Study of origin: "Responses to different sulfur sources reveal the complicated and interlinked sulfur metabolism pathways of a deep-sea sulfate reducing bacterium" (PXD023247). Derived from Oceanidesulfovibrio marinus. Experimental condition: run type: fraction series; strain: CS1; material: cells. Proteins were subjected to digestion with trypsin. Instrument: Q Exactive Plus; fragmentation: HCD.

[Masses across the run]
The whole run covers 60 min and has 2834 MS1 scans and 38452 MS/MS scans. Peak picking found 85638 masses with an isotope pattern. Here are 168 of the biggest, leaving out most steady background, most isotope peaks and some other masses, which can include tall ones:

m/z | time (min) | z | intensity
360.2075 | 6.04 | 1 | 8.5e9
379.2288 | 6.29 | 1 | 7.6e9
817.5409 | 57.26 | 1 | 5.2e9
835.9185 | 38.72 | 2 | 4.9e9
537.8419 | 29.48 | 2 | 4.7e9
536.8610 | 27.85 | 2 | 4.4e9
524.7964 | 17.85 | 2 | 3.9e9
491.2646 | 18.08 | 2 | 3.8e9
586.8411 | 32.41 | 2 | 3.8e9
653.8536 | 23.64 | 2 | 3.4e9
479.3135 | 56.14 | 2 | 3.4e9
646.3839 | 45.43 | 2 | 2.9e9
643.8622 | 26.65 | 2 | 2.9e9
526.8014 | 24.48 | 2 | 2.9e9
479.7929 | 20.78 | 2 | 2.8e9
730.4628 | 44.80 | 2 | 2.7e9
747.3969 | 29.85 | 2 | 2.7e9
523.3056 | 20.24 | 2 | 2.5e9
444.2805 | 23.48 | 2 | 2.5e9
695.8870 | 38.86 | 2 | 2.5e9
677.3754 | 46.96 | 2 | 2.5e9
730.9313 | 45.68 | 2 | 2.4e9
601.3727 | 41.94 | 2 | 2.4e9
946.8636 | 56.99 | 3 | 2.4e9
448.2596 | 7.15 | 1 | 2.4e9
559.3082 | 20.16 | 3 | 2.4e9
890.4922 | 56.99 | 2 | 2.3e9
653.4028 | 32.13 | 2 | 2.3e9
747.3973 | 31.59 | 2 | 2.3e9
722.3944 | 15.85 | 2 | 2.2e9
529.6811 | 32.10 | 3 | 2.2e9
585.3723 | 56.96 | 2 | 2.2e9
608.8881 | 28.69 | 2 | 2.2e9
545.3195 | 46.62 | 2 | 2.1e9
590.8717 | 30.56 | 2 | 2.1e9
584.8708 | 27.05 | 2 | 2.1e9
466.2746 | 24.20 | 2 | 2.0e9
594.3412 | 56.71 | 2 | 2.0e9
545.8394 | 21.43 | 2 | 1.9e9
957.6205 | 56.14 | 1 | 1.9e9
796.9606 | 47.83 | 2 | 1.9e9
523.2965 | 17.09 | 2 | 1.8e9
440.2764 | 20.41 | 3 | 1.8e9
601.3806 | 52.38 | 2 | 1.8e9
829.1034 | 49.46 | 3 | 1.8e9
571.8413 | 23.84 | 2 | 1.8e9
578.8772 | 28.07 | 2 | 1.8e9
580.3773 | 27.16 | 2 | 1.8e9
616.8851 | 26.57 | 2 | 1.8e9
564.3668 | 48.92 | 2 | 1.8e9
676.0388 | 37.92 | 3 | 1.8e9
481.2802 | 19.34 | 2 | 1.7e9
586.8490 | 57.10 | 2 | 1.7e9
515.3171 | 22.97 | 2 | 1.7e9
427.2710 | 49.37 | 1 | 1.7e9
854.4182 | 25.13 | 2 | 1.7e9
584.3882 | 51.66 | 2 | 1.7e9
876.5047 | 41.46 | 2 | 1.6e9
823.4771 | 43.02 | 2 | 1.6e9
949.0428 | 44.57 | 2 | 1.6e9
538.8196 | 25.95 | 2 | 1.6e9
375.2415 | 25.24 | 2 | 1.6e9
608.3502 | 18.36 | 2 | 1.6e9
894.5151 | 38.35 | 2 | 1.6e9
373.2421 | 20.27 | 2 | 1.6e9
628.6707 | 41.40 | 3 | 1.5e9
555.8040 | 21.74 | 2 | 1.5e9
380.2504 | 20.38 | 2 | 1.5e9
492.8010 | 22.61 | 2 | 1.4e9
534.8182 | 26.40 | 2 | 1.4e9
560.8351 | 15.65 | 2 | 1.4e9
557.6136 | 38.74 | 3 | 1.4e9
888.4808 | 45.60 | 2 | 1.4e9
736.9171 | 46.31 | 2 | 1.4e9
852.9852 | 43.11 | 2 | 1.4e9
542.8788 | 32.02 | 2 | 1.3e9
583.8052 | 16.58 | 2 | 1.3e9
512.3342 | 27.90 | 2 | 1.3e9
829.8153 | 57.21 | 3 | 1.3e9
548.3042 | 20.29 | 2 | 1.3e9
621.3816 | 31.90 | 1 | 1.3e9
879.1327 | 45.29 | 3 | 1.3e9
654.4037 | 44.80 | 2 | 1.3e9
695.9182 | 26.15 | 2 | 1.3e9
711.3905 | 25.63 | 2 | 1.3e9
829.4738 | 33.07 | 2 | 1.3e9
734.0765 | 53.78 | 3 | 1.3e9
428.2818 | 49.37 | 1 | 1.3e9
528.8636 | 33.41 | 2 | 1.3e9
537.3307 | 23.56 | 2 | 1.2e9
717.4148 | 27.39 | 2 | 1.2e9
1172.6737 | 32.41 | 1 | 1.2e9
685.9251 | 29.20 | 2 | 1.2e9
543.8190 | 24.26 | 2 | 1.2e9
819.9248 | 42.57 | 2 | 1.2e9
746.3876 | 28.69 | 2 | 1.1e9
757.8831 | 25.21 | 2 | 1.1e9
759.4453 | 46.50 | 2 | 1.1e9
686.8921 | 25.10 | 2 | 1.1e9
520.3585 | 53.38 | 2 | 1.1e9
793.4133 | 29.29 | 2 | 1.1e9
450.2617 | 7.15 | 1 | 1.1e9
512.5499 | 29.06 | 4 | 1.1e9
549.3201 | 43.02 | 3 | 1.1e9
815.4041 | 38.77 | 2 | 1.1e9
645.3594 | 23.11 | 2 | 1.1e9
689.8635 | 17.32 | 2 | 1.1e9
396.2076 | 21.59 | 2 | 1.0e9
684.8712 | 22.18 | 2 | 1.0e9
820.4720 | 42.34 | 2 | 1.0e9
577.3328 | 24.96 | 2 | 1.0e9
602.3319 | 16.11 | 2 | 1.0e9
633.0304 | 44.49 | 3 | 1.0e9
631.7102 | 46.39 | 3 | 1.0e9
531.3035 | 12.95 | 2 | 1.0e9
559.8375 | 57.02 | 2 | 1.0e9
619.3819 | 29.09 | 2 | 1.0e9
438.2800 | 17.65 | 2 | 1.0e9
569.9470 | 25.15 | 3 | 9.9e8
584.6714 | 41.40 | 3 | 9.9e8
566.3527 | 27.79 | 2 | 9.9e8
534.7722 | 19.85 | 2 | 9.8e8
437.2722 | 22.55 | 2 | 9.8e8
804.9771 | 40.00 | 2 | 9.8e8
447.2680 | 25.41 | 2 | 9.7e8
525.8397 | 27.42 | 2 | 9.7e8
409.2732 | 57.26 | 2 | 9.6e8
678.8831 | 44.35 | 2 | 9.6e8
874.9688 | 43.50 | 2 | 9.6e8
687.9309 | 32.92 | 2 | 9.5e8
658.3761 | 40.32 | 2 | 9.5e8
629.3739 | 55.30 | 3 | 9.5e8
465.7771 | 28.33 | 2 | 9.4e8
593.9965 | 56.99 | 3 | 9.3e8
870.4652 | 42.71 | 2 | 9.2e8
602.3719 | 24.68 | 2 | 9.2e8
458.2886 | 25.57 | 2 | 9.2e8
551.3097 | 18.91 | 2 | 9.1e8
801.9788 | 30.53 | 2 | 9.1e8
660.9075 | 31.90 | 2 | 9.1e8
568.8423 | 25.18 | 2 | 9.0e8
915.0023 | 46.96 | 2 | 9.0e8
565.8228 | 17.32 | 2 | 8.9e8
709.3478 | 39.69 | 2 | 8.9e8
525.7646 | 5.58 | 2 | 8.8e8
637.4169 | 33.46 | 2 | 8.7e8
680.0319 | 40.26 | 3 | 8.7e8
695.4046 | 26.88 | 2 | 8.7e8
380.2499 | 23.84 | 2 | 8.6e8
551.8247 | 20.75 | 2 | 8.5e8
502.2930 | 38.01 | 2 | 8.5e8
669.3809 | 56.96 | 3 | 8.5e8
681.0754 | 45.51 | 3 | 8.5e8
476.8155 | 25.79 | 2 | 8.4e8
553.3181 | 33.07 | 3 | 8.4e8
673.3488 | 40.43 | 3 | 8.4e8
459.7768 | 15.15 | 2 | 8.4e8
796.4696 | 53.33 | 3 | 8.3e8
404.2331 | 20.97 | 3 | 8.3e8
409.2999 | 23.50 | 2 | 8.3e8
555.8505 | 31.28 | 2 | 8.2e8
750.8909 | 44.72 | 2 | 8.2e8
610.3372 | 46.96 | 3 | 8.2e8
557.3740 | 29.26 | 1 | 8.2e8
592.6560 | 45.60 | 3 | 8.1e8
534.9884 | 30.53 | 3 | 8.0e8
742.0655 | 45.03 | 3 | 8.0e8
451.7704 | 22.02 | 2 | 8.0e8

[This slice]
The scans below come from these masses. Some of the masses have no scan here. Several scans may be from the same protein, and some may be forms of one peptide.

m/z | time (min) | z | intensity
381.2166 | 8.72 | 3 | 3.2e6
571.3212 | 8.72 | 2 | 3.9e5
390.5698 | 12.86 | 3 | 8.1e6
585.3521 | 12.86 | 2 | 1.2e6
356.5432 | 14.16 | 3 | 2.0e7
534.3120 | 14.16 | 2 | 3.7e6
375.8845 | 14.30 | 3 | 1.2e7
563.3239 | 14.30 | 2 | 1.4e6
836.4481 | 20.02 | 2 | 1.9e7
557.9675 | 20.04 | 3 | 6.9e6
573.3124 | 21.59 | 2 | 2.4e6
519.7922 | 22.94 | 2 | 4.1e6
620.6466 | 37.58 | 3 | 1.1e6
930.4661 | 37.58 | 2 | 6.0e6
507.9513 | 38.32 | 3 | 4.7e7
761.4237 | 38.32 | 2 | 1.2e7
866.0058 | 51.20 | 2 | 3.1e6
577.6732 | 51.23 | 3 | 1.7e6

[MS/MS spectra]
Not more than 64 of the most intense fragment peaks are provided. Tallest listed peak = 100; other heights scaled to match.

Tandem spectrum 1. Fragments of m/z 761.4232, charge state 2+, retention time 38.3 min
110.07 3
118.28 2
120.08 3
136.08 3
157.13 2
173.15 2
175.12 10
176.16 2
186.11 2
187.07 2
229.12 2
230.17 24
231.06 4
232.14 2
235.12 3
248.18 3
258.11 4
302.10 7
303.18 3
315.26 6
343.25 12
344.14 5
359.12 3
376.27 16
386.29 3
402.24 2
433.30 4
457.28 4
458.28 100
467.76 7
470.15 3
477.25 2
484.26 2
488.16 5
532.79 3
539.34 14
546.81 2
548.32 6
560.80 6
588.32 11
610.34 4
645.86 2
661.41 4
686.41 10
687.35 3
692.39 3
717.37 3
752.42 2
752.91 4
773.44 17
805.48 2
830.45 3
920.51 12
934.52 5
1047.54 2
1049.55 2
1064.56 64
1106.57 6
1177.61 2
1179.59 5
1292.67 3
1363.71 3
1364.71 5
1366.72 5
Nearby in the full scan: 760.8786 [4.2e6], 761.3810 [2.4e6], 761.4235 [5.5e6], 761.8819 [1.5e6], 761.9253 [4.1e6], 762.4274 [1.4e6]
Fragment matches: imm. H = 110.07, y1+ = 175.12, whole tag = 230.17, y2+ = 232.14, int PH = 235.12, y3+ = 303.18, a1+ = 315.26, b1+ = 343.25, y4+ = 402.24, b2+ = 458.28, b6++ = 467.76, int PHLE = 477.25, y8++ = 484.26, y9++ = 532.79, b7++ = 560.80, y5+ = 588.32, b8++ = 610.34, b9++ = 645.86, b4+ = 692.39, y6+ = 717.37, precursor-H2O++ = 752.42, precursor-NH3++ = 752.91, b5+ = 805.48, y7+ = 830.45, b6+ = 934.52, y9-NH3+ = 1047.54, y9+ = 1064.56, y10+ = 1179.59
Hits:
1. [+229.1629]-LDPHLEWVAGR (prob. 99%)

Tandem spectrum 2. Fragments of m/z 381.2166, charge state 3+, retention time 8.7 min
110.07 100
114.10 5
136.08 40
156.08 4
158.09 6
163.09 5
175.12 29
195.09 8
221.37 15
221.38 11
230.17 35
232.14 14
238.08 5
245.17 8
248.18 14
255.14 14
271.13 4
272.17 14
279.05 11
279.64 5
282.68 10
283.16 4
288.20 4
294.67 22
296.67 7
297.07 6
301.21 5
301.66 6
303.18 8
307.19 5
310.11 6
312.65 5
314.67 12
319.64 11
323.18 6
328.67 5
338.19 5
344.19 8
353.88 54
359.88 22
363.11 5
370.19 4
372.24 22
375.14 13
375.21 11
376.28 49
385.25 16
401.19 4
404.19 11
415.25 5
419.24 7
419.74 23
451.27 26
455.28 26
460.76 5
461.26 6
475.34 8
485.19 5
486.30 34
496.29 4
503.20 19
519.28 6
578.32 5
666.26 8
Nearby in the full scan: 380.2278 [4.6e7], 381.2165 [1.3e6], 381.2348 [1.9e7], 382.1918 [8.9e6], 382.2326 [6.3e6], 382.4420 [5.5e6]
Fragment matches: imm. H = 110.07, y1-NH3+ = 158.09, y1+ = 175.12, whole tag = 230.17, y2-NH3+ = 255.14, y2+ = 272.17, b1+ = 301.21, y5-H2O++ = 303.18, b4++ = 328.67, precursor-CH4SO+++ = 359.88, b5-H2O++ = 370.19, b2+ = 372.24, precursor-H2O+++ = 375.21, y3+ = 385.25, b3-CH4SO+ = 455.28, y4+ = 486.30, b3+ = 519.28
Hits:
1. [+229.1629]-AAM[+15.9949]HTLPR (prob. 99%)

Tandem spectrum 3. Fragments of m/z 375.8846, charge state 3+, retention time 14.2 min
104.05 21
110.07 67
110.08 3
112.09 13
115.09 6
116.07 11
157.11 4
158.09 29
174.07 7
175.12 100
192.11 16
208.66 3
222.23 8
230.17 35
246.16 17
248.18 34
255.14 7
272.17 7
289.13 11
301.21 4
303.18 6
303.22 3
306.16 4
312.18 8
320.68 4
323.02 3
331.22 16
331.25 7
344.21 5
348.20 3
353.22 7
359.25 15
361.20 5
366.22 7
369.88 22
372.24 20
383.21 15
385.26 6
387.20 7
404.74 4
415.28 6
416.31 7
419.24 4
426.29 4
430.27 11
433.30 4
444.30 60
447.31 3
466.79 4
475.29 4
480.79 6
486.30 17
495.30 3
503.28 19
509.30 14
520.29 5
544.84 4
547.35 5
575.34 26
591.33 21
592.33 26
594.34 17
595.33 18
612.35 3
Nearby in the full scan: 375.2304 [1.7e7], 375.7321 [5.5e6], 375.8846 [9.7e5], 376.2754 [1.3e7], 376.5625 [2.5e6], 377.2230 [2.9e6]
Relative to scan 2, the neutral mass is about 16.00 Da lighter. Shared peaks include that scan's b1+, b2+, y1+, y2+, y3+ and y4+. Shifted by that mass, divided by the ion's charge: that scan's b3+ to 503.28, b4++ to 320.68.
Fragment matches: imm. M = 104.05, imm. H = 110.07, imm. R-NH3 = 112.09, y1-H2O+ = 157.11, y1-NH3+ = 158.09, y1+ = 175.12, whole tag = 230.17, y2-NH3+ = 255.14, y2+ = 272.17, b1+ = 301.21, y5-H2O++ = 303.18, b4++ = 320.68, precursor-H2O+++ = 369.88, b2+ = 372.24, y3+ = 385.26, a3+ = 475.29, y4+ = 486.30, b3+ = 503.28
Hits:
1. [+229.1629]-AAMHTLPR (prob. 99%)

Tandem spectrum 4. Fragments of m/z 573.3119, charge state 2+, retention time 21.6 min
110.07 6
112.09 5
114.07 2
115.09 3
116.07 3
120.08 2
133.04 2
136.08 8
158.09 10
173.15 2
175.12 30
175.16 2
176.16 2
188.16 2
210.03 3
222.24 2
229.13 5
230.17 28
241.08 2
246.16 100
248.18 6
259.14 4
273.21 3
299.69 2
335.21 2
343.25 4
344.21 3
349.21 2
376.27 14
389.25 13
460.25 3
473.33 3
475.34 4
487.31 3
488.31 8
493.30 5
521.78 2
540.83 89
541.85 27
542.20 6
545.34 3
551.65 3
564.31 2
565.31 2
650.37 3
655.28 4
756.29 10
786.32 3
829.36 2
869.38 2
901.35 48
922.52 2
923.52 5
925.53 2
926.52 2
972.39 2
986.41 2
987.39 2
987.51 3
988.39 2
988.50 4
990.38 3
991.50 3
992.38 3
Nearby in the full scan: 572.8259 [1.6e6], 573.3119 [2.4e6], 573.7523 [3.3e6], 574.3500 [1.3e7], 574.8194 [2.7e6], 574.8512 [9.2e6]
Fragment matches: imm. R-NH3 = 112.09, imm. Y = 136.08, y1-NH3+ = 158.09, y1+ = 175.12, whole tag = 230.17, y2-NH3+ = 259.14, precursor-H2O++ = 564.31, b4+ = 650.37
Hits:
1. [+229.1629]-YGSLYGTR (prob. 90%)

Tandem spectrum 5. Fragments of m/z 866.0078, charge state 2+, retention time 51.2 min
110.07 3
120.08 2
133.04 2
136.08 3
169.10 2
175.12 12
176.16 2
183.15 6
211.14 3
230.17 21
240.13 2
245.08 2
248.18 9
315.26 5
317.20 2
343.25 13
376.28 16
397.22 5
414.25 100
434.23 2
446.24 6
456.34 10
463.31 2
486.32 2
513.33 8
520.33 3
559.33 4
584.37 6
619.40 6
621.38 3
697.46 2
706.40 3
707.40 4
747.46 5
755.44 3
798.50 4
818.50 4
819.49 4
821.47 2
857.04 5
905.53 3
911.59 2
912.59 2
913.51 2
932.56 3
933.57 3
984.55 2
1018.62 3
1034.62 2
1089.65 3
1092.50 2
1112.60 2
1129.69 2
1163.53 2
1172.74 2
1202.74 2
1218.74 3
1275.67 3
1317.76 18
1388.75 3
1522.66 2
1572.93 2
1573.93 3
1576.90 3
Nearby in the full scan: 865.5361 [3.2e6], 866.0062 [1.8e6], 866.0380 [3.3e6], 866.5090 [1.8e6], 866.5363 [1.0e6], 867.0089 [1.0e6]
Fragment matches: imm. Y = 136.08, int PA = 169.10, y1+ = 175.12, whole tag = 230.17, int PAA = 240.13, a1+ = 315.26, b1+ = 343.25, y4-NH3+ = 397.22, y4+ = 414.25, b2+ = 456.34, b3+ = 619.40, b4+ = 747.46, b5+ = 818.50, b6+ = 905.53, y9+ = 913.51, y10+ = 984.55, b7+ = 1018.62, b8+ = 1089.65, y11+ = 1112.60, b9+ = 1202.74, y12+ = 1275.67, b10+ = 1317.76, y13+ = 1388.75
Hits:
1. [+229.1629]-LLYQASLALDPAAR (prob. 99%)
Probable second peptide in the scan: [+229.1629]-SEIFLLTLAHK[+229.1629]/2 at m/z 865.54, with y1+ = 376.28, b2+ = 446.24, y2+ = 513.33, b3+ = 559.33, y3+ = 584.37, y4+ = 697.46, b4+ = 706.40, y5+ = 798.50, y6+ = 911.59, b6+ = 932.56

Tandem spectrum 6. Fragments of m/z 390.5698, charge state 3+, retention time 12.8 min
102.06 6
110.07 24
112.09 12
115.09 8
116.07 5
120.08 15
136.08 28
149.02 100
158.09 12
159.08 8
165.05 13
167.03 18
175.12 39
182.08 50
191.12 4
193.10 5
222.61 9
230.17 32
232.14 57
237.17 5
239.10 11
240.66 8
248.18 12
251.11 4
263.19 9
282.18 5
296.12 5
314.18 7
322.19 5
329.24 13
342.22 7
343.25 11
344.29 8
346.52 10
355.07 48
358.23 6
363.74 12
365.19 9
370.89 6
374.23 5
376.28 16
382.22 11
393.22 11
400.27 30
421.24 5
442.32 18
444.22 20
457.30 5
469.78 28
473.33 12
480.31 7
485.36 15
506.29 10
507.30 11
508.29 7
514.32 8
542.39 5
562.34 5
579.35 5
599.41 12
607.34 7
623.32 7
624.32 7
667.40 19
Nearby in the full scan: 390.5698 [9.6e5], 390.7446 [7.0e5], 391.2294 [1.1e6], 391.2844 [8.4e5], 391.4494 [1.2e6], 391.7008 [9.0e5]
Fragment matches: imm. R-NH3 = 112.09, y1-NH3+ = 158.09, y1+ = 175.12, y4++ = 222.61, whole tag = 230.17, y2+ = 232.14, b1+ = 329.24, b4++ = 363.74, y7++ = 421.24, b2+ = 442.32, y4+ = 444.22, b6++ = 469.78, a3+ = 542.39
Hits:
1. [+229.1629]-VLQRPDGR (prob. 95%)

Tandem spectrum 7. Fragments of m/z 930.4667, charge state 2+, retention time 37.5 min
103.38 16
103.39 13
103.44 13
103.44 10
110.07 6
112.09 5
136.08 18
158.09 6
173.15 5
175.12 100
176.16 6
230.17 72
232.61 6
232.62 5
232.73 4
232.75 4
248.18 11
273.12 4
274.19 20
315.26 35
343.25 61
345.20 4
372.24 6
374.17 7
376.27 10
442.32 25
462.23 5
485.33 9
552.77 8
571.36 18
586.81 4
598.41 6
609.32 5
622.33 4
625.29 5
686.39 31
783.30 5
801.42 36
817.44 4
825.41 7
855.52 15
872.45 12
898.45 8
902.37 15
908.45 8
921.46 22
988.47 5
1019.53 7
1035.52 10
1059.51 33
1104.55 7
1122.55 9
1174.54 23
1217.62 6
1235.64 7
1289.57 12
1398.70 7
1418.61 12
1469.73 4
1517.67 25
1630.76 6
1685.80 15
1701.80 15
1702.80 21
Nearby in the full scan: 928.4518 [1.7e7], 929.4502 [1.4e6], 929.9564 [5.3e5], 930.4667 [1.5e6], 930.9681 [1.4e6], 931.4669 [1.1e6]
Fragment matches: imm. R-NH3 = 112.09, imm. Y = 136.08, y1-NH3+ = 158.09, y1+ = 175.12, whole tag = 230.17, y2-NH3+ = 273.12, a1+ = 315.26, b1+ = 343.25, y3-NH3+ = 374.17, b2+ = 442.32, y4+ = 462.23, b3+ = 571.36, y5+ = 625.29, b4+ = 686.39, b5+ = 801.42, y7+ = 825.41, b6+ = 872.45, precursor-H2O++ = 921.46, y8+ = 988.47, b7+ = 1035.52, y9+ = 1059.51, b8-H2O+ = 1104.55, b8+ = 1122.55, y10+ = 1174.54, b9-H2O+ = 1217.62, b9+ = 1235.64, y11+ = 1289.57, b10+ = 1398.70, y12+ = 1418.61, b11+ = 1469.73, y13+ = 1517.67, b13+ = 1685.80
Hits:
1. [+229.1629]-IVEDDAYSLYATDR (prob. 99%)

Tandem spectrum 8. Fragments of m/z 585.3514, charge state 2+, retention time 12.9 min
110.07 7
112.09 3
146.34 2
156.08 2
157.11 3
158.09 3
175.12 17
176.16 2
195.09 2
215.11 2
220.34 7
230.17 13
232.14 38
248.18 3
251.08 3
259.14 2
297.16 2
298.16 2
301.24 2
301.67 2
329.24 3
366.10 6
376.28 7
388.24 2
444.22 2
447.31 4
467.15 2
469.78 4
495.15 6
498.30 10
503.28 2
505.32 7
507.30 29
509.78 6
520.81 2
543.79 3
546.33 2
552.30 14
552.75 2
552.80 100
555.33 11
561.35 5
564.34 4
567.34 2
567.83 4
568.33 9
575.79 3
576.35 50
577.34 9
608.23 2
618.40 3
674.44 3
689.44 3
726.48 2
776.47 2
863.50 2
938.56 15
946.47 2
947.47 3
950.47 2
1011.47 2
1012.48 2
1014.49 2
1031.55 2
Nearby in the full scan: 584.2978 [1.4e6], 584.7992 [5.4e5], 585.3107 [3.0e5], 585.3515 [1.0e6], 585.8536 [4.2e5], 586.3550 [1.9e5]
Same neutral mass as scan 6, in a different charge state and at about the same time. Recurring here: scan 6's b1+, b6++, y1+, y2+ and y4+.
Fragment matches: imm. R-NH3 = 112.09, y1-H2O+ = 157.11, y1-NH3+ = 158.09, y1+ = 175.12, y2-NH3+ = 215.11, whole tag = 230.17, y2+ = 232.14, a1+ = 301.24, b1+ = 329.24, y4+ = 444.22, b6++ = 469.78, b7++ = 498.30, precursor-H2O++ = 576.35, b4+ = 726.48, b6+ = 938.56
Hits:
1. [+229.1629]-VLQRPDGR (prob. 90%)

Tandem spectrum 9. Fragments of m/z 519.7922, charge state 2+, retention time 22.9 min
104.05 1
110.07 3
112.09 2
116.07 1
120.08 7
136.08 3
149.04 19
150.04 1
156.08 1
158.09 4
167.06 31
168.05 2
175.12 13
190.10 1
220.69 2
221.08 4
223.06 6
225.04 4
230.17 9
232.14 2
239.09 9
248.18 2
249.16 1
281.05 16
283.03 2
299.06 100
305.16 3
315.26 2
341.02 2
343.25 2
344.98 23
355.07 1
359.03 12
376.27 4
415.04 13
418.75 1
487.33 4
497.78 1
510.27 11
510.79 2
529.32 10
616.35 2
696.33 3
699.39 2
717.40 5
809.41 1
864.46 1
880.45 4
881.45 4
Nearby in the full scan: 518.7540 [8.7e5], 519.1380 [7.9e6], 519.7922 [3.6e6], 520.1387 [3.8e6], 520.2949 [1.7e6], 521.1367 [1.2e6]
Fragment matches: imm. R-NH3 = 112.09, imm. F = 120.08, y1-NH3+ = 158.09, y1+ = 175.12, whole tag = 230.17, y2-NH3+ = 305.16, a1+ = 315.26, b1+ = 343.25, y4+ = 510.27, precursor-H2O++ = 510.79, b3+ = 529.32, b4+ = 616.35, y6+ = 696.33, b5-H2O+ = 699.39, b5+ = 717.40, b6+ = 864.46
Hits:
1. [+229.1629]-IADSTFR (prob. 98%)

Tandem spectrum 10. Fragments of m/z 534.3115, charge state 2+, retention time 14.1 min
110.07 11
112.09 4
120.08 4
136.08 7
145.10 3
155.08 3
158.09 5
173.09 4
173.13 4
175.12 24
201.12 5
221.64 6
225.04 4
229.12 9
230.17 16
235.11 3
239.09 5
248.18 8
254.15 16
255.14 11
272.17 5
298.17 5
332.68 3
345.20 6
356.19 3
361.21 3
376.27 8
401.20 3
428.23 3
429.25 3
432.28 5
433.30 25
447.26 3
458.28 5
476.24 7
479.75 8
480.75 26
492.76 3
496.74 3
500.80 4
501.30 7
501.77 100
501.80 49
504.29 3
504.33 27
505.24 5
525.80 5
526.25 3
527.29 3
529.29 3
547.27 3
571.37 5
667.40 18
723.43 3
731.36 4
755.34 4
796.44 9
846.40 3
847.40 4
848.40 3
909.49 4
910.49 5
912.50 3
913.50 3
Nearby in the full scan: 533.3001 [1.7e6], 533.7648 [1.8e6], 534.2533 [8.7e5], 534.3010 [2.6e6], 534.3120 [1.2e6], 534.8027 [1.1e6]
Fragment matches: imm. H = 110.07, imm. R-NH3 = 112.09, y1-NH3+ = 158.09, y1+ = 175.12, whole tag = 230.17, b1+ = 345.20, b6++ = 447.26, b2+ = 458.28, precursor-NH3++ = 525.80, b3+ = 571.37, y6+ = 723.43
Hits:
1. [+229.1629]-DILHGQR (prob. 90%)

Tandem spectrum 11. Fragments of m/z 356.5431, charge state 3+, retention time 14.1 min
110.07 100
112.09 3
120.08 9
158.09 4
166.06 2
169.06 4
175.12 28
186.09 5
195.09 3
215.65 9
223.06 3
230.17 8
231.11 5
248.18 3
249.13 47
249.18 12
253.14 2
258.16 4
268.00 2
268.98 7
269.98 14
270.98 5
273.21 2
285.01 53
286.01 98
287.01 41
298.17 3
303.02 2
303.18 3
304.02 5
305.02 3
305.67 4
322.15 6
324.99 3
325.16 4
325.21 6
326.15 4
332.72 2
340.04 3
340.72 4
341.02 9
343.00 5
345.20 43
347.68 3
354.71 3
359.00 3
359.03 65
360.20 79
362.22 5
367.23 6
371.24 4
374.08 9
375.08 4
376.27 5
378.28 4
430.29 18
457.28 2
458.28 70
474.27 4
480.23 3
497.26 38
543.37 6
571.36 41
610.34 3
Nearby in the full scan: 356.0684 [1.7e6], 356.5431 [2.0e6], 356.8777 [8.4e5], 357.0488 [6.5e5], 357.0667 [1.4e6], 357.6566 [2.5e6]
Same neutral mass as scan 10, at another charge and at about the same time. The peaks in common include scan 10's b1+, b2+, b3+ and y1+.
Fragment matches: imm. H = 110.07, imm. R-NH3 = 112.09, y1-NH3+ = 158.09, y1+ = 175.12, int GQ = 186.09, int HG = 195.09, whole tag = 230.17, y4++ = 249.13, y2+ = 303.18, y5++ = 305.67, b1+ = 345.20, b4++ = 354.71, y3+ = 360.20, a2+ = 430.29, b2+ = 458.28, y4-NH3+ = 480.23, y4+ = 497.26, a3+ = 543.37, b3+ = 571.36, y5+ = 610.34
Hits:
1. [+229.1629]-DILHGQR (prob. 99%)

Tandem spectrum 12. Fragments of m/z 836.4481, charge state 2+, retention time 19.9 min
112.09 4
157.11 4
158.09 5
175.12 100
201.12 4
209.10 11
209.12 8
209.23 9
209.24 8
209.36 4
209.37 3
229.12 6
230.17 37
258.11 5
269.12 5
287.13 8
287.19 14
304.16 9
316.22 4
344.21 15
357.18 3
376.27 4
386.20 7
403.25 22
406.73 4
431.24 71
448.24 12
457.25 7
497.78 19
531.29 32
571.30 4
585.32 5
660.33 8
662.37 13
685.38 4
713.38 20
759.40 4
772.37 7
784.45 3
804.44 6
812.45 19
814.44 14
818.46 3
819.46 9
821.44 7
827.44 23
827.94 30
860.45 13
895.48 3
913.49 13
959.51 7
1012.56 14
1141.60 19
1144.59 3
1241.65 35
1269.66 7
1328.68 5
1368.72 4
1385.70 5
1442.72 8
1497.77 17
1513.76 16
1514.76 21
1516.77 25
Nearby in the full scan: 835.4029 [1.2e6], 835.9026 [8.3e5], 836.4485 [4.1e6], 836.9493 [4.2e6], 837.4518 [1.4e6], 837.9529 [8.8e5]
Fragment matches: imm. R-NH3 = 112.09, y1-H2O+ = 157.11, y1-NH3+ = 158.09, y1+ = 175.12, int VT = 201.12, int VE = 229.12, whole tag = 230.17, int EQ = 258.11, y2-NH3+ = 287.13, b1+ = 287.19, y2+ = 304.16, a2+ = 316.22, b2+ = 344.21, int VEQ = 357.18, y3-NH3+ = 386.20, a3+ = 403.25, b3+ = 431.24, y4+ = 531.29, b5+ = 585.32, y5+ = 660.33, a6+ = 685.38, b6+ = 713.38, y6+ = 759.40, a7+ = 784.45, b7+ = 812.45, precursor-H2O++ = 827.44, precursor-NH3++ = 827.94, y7+ = 860.45, b8-H2O+ = 895.48, b8+ = 913.49, y8+ = 959.51, b9+ = 1012.56, b10+ = 1141.60, y10+ = 1144.59, y11+ = 1241.65, b11+ = 1269.66, y12+ = 1328.68, b12+ = 1368.72, y13+ = 1385.70, b13+ = 1497.77
Hits:
1. [+229.1629]-GGSPGQVTVEQVER (prob. 99%)

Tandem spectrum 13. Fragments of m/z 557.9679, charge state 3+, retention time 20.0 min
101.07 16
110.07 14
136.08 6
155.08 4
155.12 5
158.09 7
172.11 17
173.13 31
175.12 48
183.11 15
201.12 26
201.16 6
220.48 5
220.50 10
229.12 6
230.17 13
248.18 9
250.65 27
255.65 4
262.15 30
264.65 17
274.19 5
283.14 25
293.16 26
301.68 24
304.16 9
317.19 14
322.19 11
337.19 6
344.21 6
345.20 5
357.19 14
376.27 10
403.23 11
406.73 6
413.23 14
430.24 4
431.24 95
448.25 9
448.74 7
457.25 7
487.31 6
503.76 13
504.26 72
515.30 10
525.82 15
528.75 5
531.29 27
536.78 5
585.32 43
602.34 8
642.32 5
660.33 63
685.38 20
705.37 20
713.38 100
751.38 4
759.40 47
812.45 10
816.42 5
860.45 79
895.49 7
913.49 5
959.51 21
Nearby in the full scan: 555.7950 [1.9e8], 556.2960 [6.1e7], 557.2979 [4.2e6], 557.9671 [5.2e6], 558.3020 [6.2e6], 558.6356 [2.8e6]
The same neutral mass as scan 12, in a different charge state and at about the same time. The peaks in common include that scan's b8+, y1+, y2+, y4+, y5+, y6+, y7+ and y8+.
Fragment matches: imm. Q = 101.07, int PG = 155.08, y1-NH3+ = 158.09, int VT-CO = 173.13, y1+ = 175.12, int VT-H2O = 183.11, int VT = 201.12, int VE = 229.12, whole tag = 230.17, int PGQ = 283.14, y2+ = 304.16, b2+ = 344.21, y3+ = 403.23, b3-H2O+ = 413.23, b3+ = 431.24, y4+ = 531.29, b5+ = 585.32, y5-H2O+ = 642.32, y5+ = 660.33, a6+ = 685.38, b6+ = 713.38, y6+ = 759.40, b7+ = 812.45, y7+ = 860.45, b8-H2O+ = 895.49, b8+ = 913.49, y8+ = 959.51
Hits:
1. [+229.1629]-GGSPGQVTVEQVER (prob. 99%)

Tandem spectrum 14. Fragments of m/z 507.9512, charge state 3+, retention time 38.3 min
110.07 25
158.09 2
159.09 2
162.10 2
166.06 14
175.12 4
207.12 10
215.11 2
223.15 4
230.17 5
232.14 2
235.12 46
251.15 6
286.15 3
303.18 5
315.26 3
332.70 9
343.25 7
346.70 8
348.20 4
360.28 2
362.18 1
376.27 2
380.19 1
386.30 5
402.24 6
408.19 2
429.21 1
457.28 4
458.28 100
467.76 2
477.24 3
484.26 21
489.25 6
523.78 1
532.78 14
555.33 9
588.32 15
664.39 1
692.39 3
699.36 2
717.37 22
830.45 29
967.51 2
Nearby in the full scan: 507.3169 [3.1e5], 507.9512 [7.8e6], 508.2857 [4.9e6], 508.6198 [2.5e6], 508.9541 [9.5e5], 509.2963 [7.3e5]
The same neutral mass as scan 1, in a different charge state and at about the same time. Recurring here: scan 1's y2+, y3+, y4+, y5+, y6+, y7+, y8++ and y9++.
Fragment matches: imm. H = 110.07, y1-NH3+ = 158.09, imm. W = 159.09, y1+ = 175.12, int PH-CO = 207.12, y2-NH3+ = 215.11, int HL-CO = 223.15, whole tag = 230.17, y2+ = 232.14, int PH = 235.12, int HL = 251.15, y3-NH3+ = 286.15, y3+ = 303.18, a1+ = 315.26, b1+ = 343.25, b4++ = 346.70, int PHL = 348.20, int HLE-H2O = 362.18, int HLE = 380.19, y4+ = 402.24, int LEW = 429.21, b2+ = 458.28, b6++ = 467.76, int PHLE = 477.24, y8++ = 484.26, y9-H2O++ = 523.78, y9++ = 532.78, b3+ = 555.33, y5+ = 588.32, a4+ = 664.39, b4+ = 692.39, y6-H2O+ = 699.36, y6+ = 717.37, y7+ = 830.45, y8+ = 967.51
Hits:
1. [+229.1629]-LDPHLEWVAGR (prob. 99%)

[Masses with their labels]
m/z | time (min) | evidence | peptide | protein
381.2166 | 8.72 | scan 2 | [+229.1629]-AAM[+15.9949]HTLPR | DUF814 domain-containing protein (A0ABX6ND91)
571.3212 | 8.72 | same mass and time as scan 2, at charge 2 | [+229.1629]-AAM[+15.9949]HTLPR | DUF814 domain-containing protein (A0ABX6ND91)
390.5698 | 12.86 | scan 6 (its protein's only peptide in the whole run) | [+229.1629]-VLQRPDGR | YkgJ family cysteine cluster protein (A0A6P1ZQY3) (rests on one peptide)
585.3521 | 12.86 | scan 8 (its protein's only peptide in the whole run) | [+229.1629]-VLQRPDGR | YkgJ family cysteine cluster protein (A0A6P1ZQY3) (rests on one peptide)
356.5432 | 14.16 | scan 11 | [+229.1629]-DILHGQR | PLP-dependent aminotransferase family protein (A0A6P1ZC54)
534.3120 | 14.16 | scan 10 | [+229.1629]-DILHGQR | PLP-dependent aminotransferase family protein (A0A6P1ZC54)
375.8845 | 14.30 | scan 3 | [+229.1629]-AAMHTLPR | DUF814 domain-containing protein (A0ABX6ND91)
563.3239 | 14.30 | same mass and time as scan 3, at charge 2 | [+229.1629]-AAMHTLPR | DUF814 domain-containing protein (A0ABX6ND91)
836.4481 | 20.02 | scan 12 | [+229.1629]-GGSPGQVTVEQVER | DUF814 domain-containing protein (A0ABX6ND91)
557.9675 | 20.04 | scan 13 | [+229.1629]-GGSPGQVTVEQVER | DUF814 domain-containing protein (A0ABX6ND91)
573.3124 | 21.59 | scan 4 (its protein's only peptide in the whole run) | [+229.1629]-YGSLYGTR | NAD(P)-dependent oxidoreductase (A0ABX6NKT1) (rests on one peptide)
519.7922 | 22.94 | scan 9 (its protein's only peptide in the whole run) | [+229.1629]-IADSTFR | Histone-lysine N-methyltransferase (A0ABX6NHI6) (rests on one peptide)
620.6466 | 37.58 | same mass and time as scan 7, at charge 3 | [+229.1629]-IVEDDAYSLYATDR | PLP-dependent aminotransferase family protein (A0A6P1ZC54)
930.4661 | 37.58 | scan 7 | [+229.1629]-IVEDDAYSLYATDR | PLP-dependent aminotransferase family protein (A0A6P1ZC54)
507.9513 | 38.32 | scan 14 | [+229.1629]-LDPHLEWVAGR | DUF814 domain-containing protein (A0ABX6ND91)
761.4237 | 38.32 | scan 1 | [+229.1629]-LDPHLEWVAGR | DUF814 domain-containing protein (A0ABX6ND91)
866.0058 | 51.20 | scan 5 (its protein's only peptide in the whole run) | [+229.1629]-LLYQASLALDPAAR | cas1e (rests on one peptide)
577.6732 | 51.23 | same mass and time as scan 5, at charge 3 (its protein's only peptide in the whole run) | [+229.1629]-LLYQASLALDPAAR | cas1e (rests on one peptide)

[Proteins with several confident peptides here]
- Scans 1, 2, 3, 12, 13 and 14: 3 peptides of DUF814 domain-containing protein (E8L03_06360, A0ABX6ND91). These scans cover residues 265-275, 317-324 and 509-522 of its 539 residues.
- Scans 7, 10 and 11: 2 peptides of PLP-dependent aminotransferase family protein (DQK91_17425, A0A6P1ZC54). These scans cover residues 267-280 and 369-375 of its 454 residues.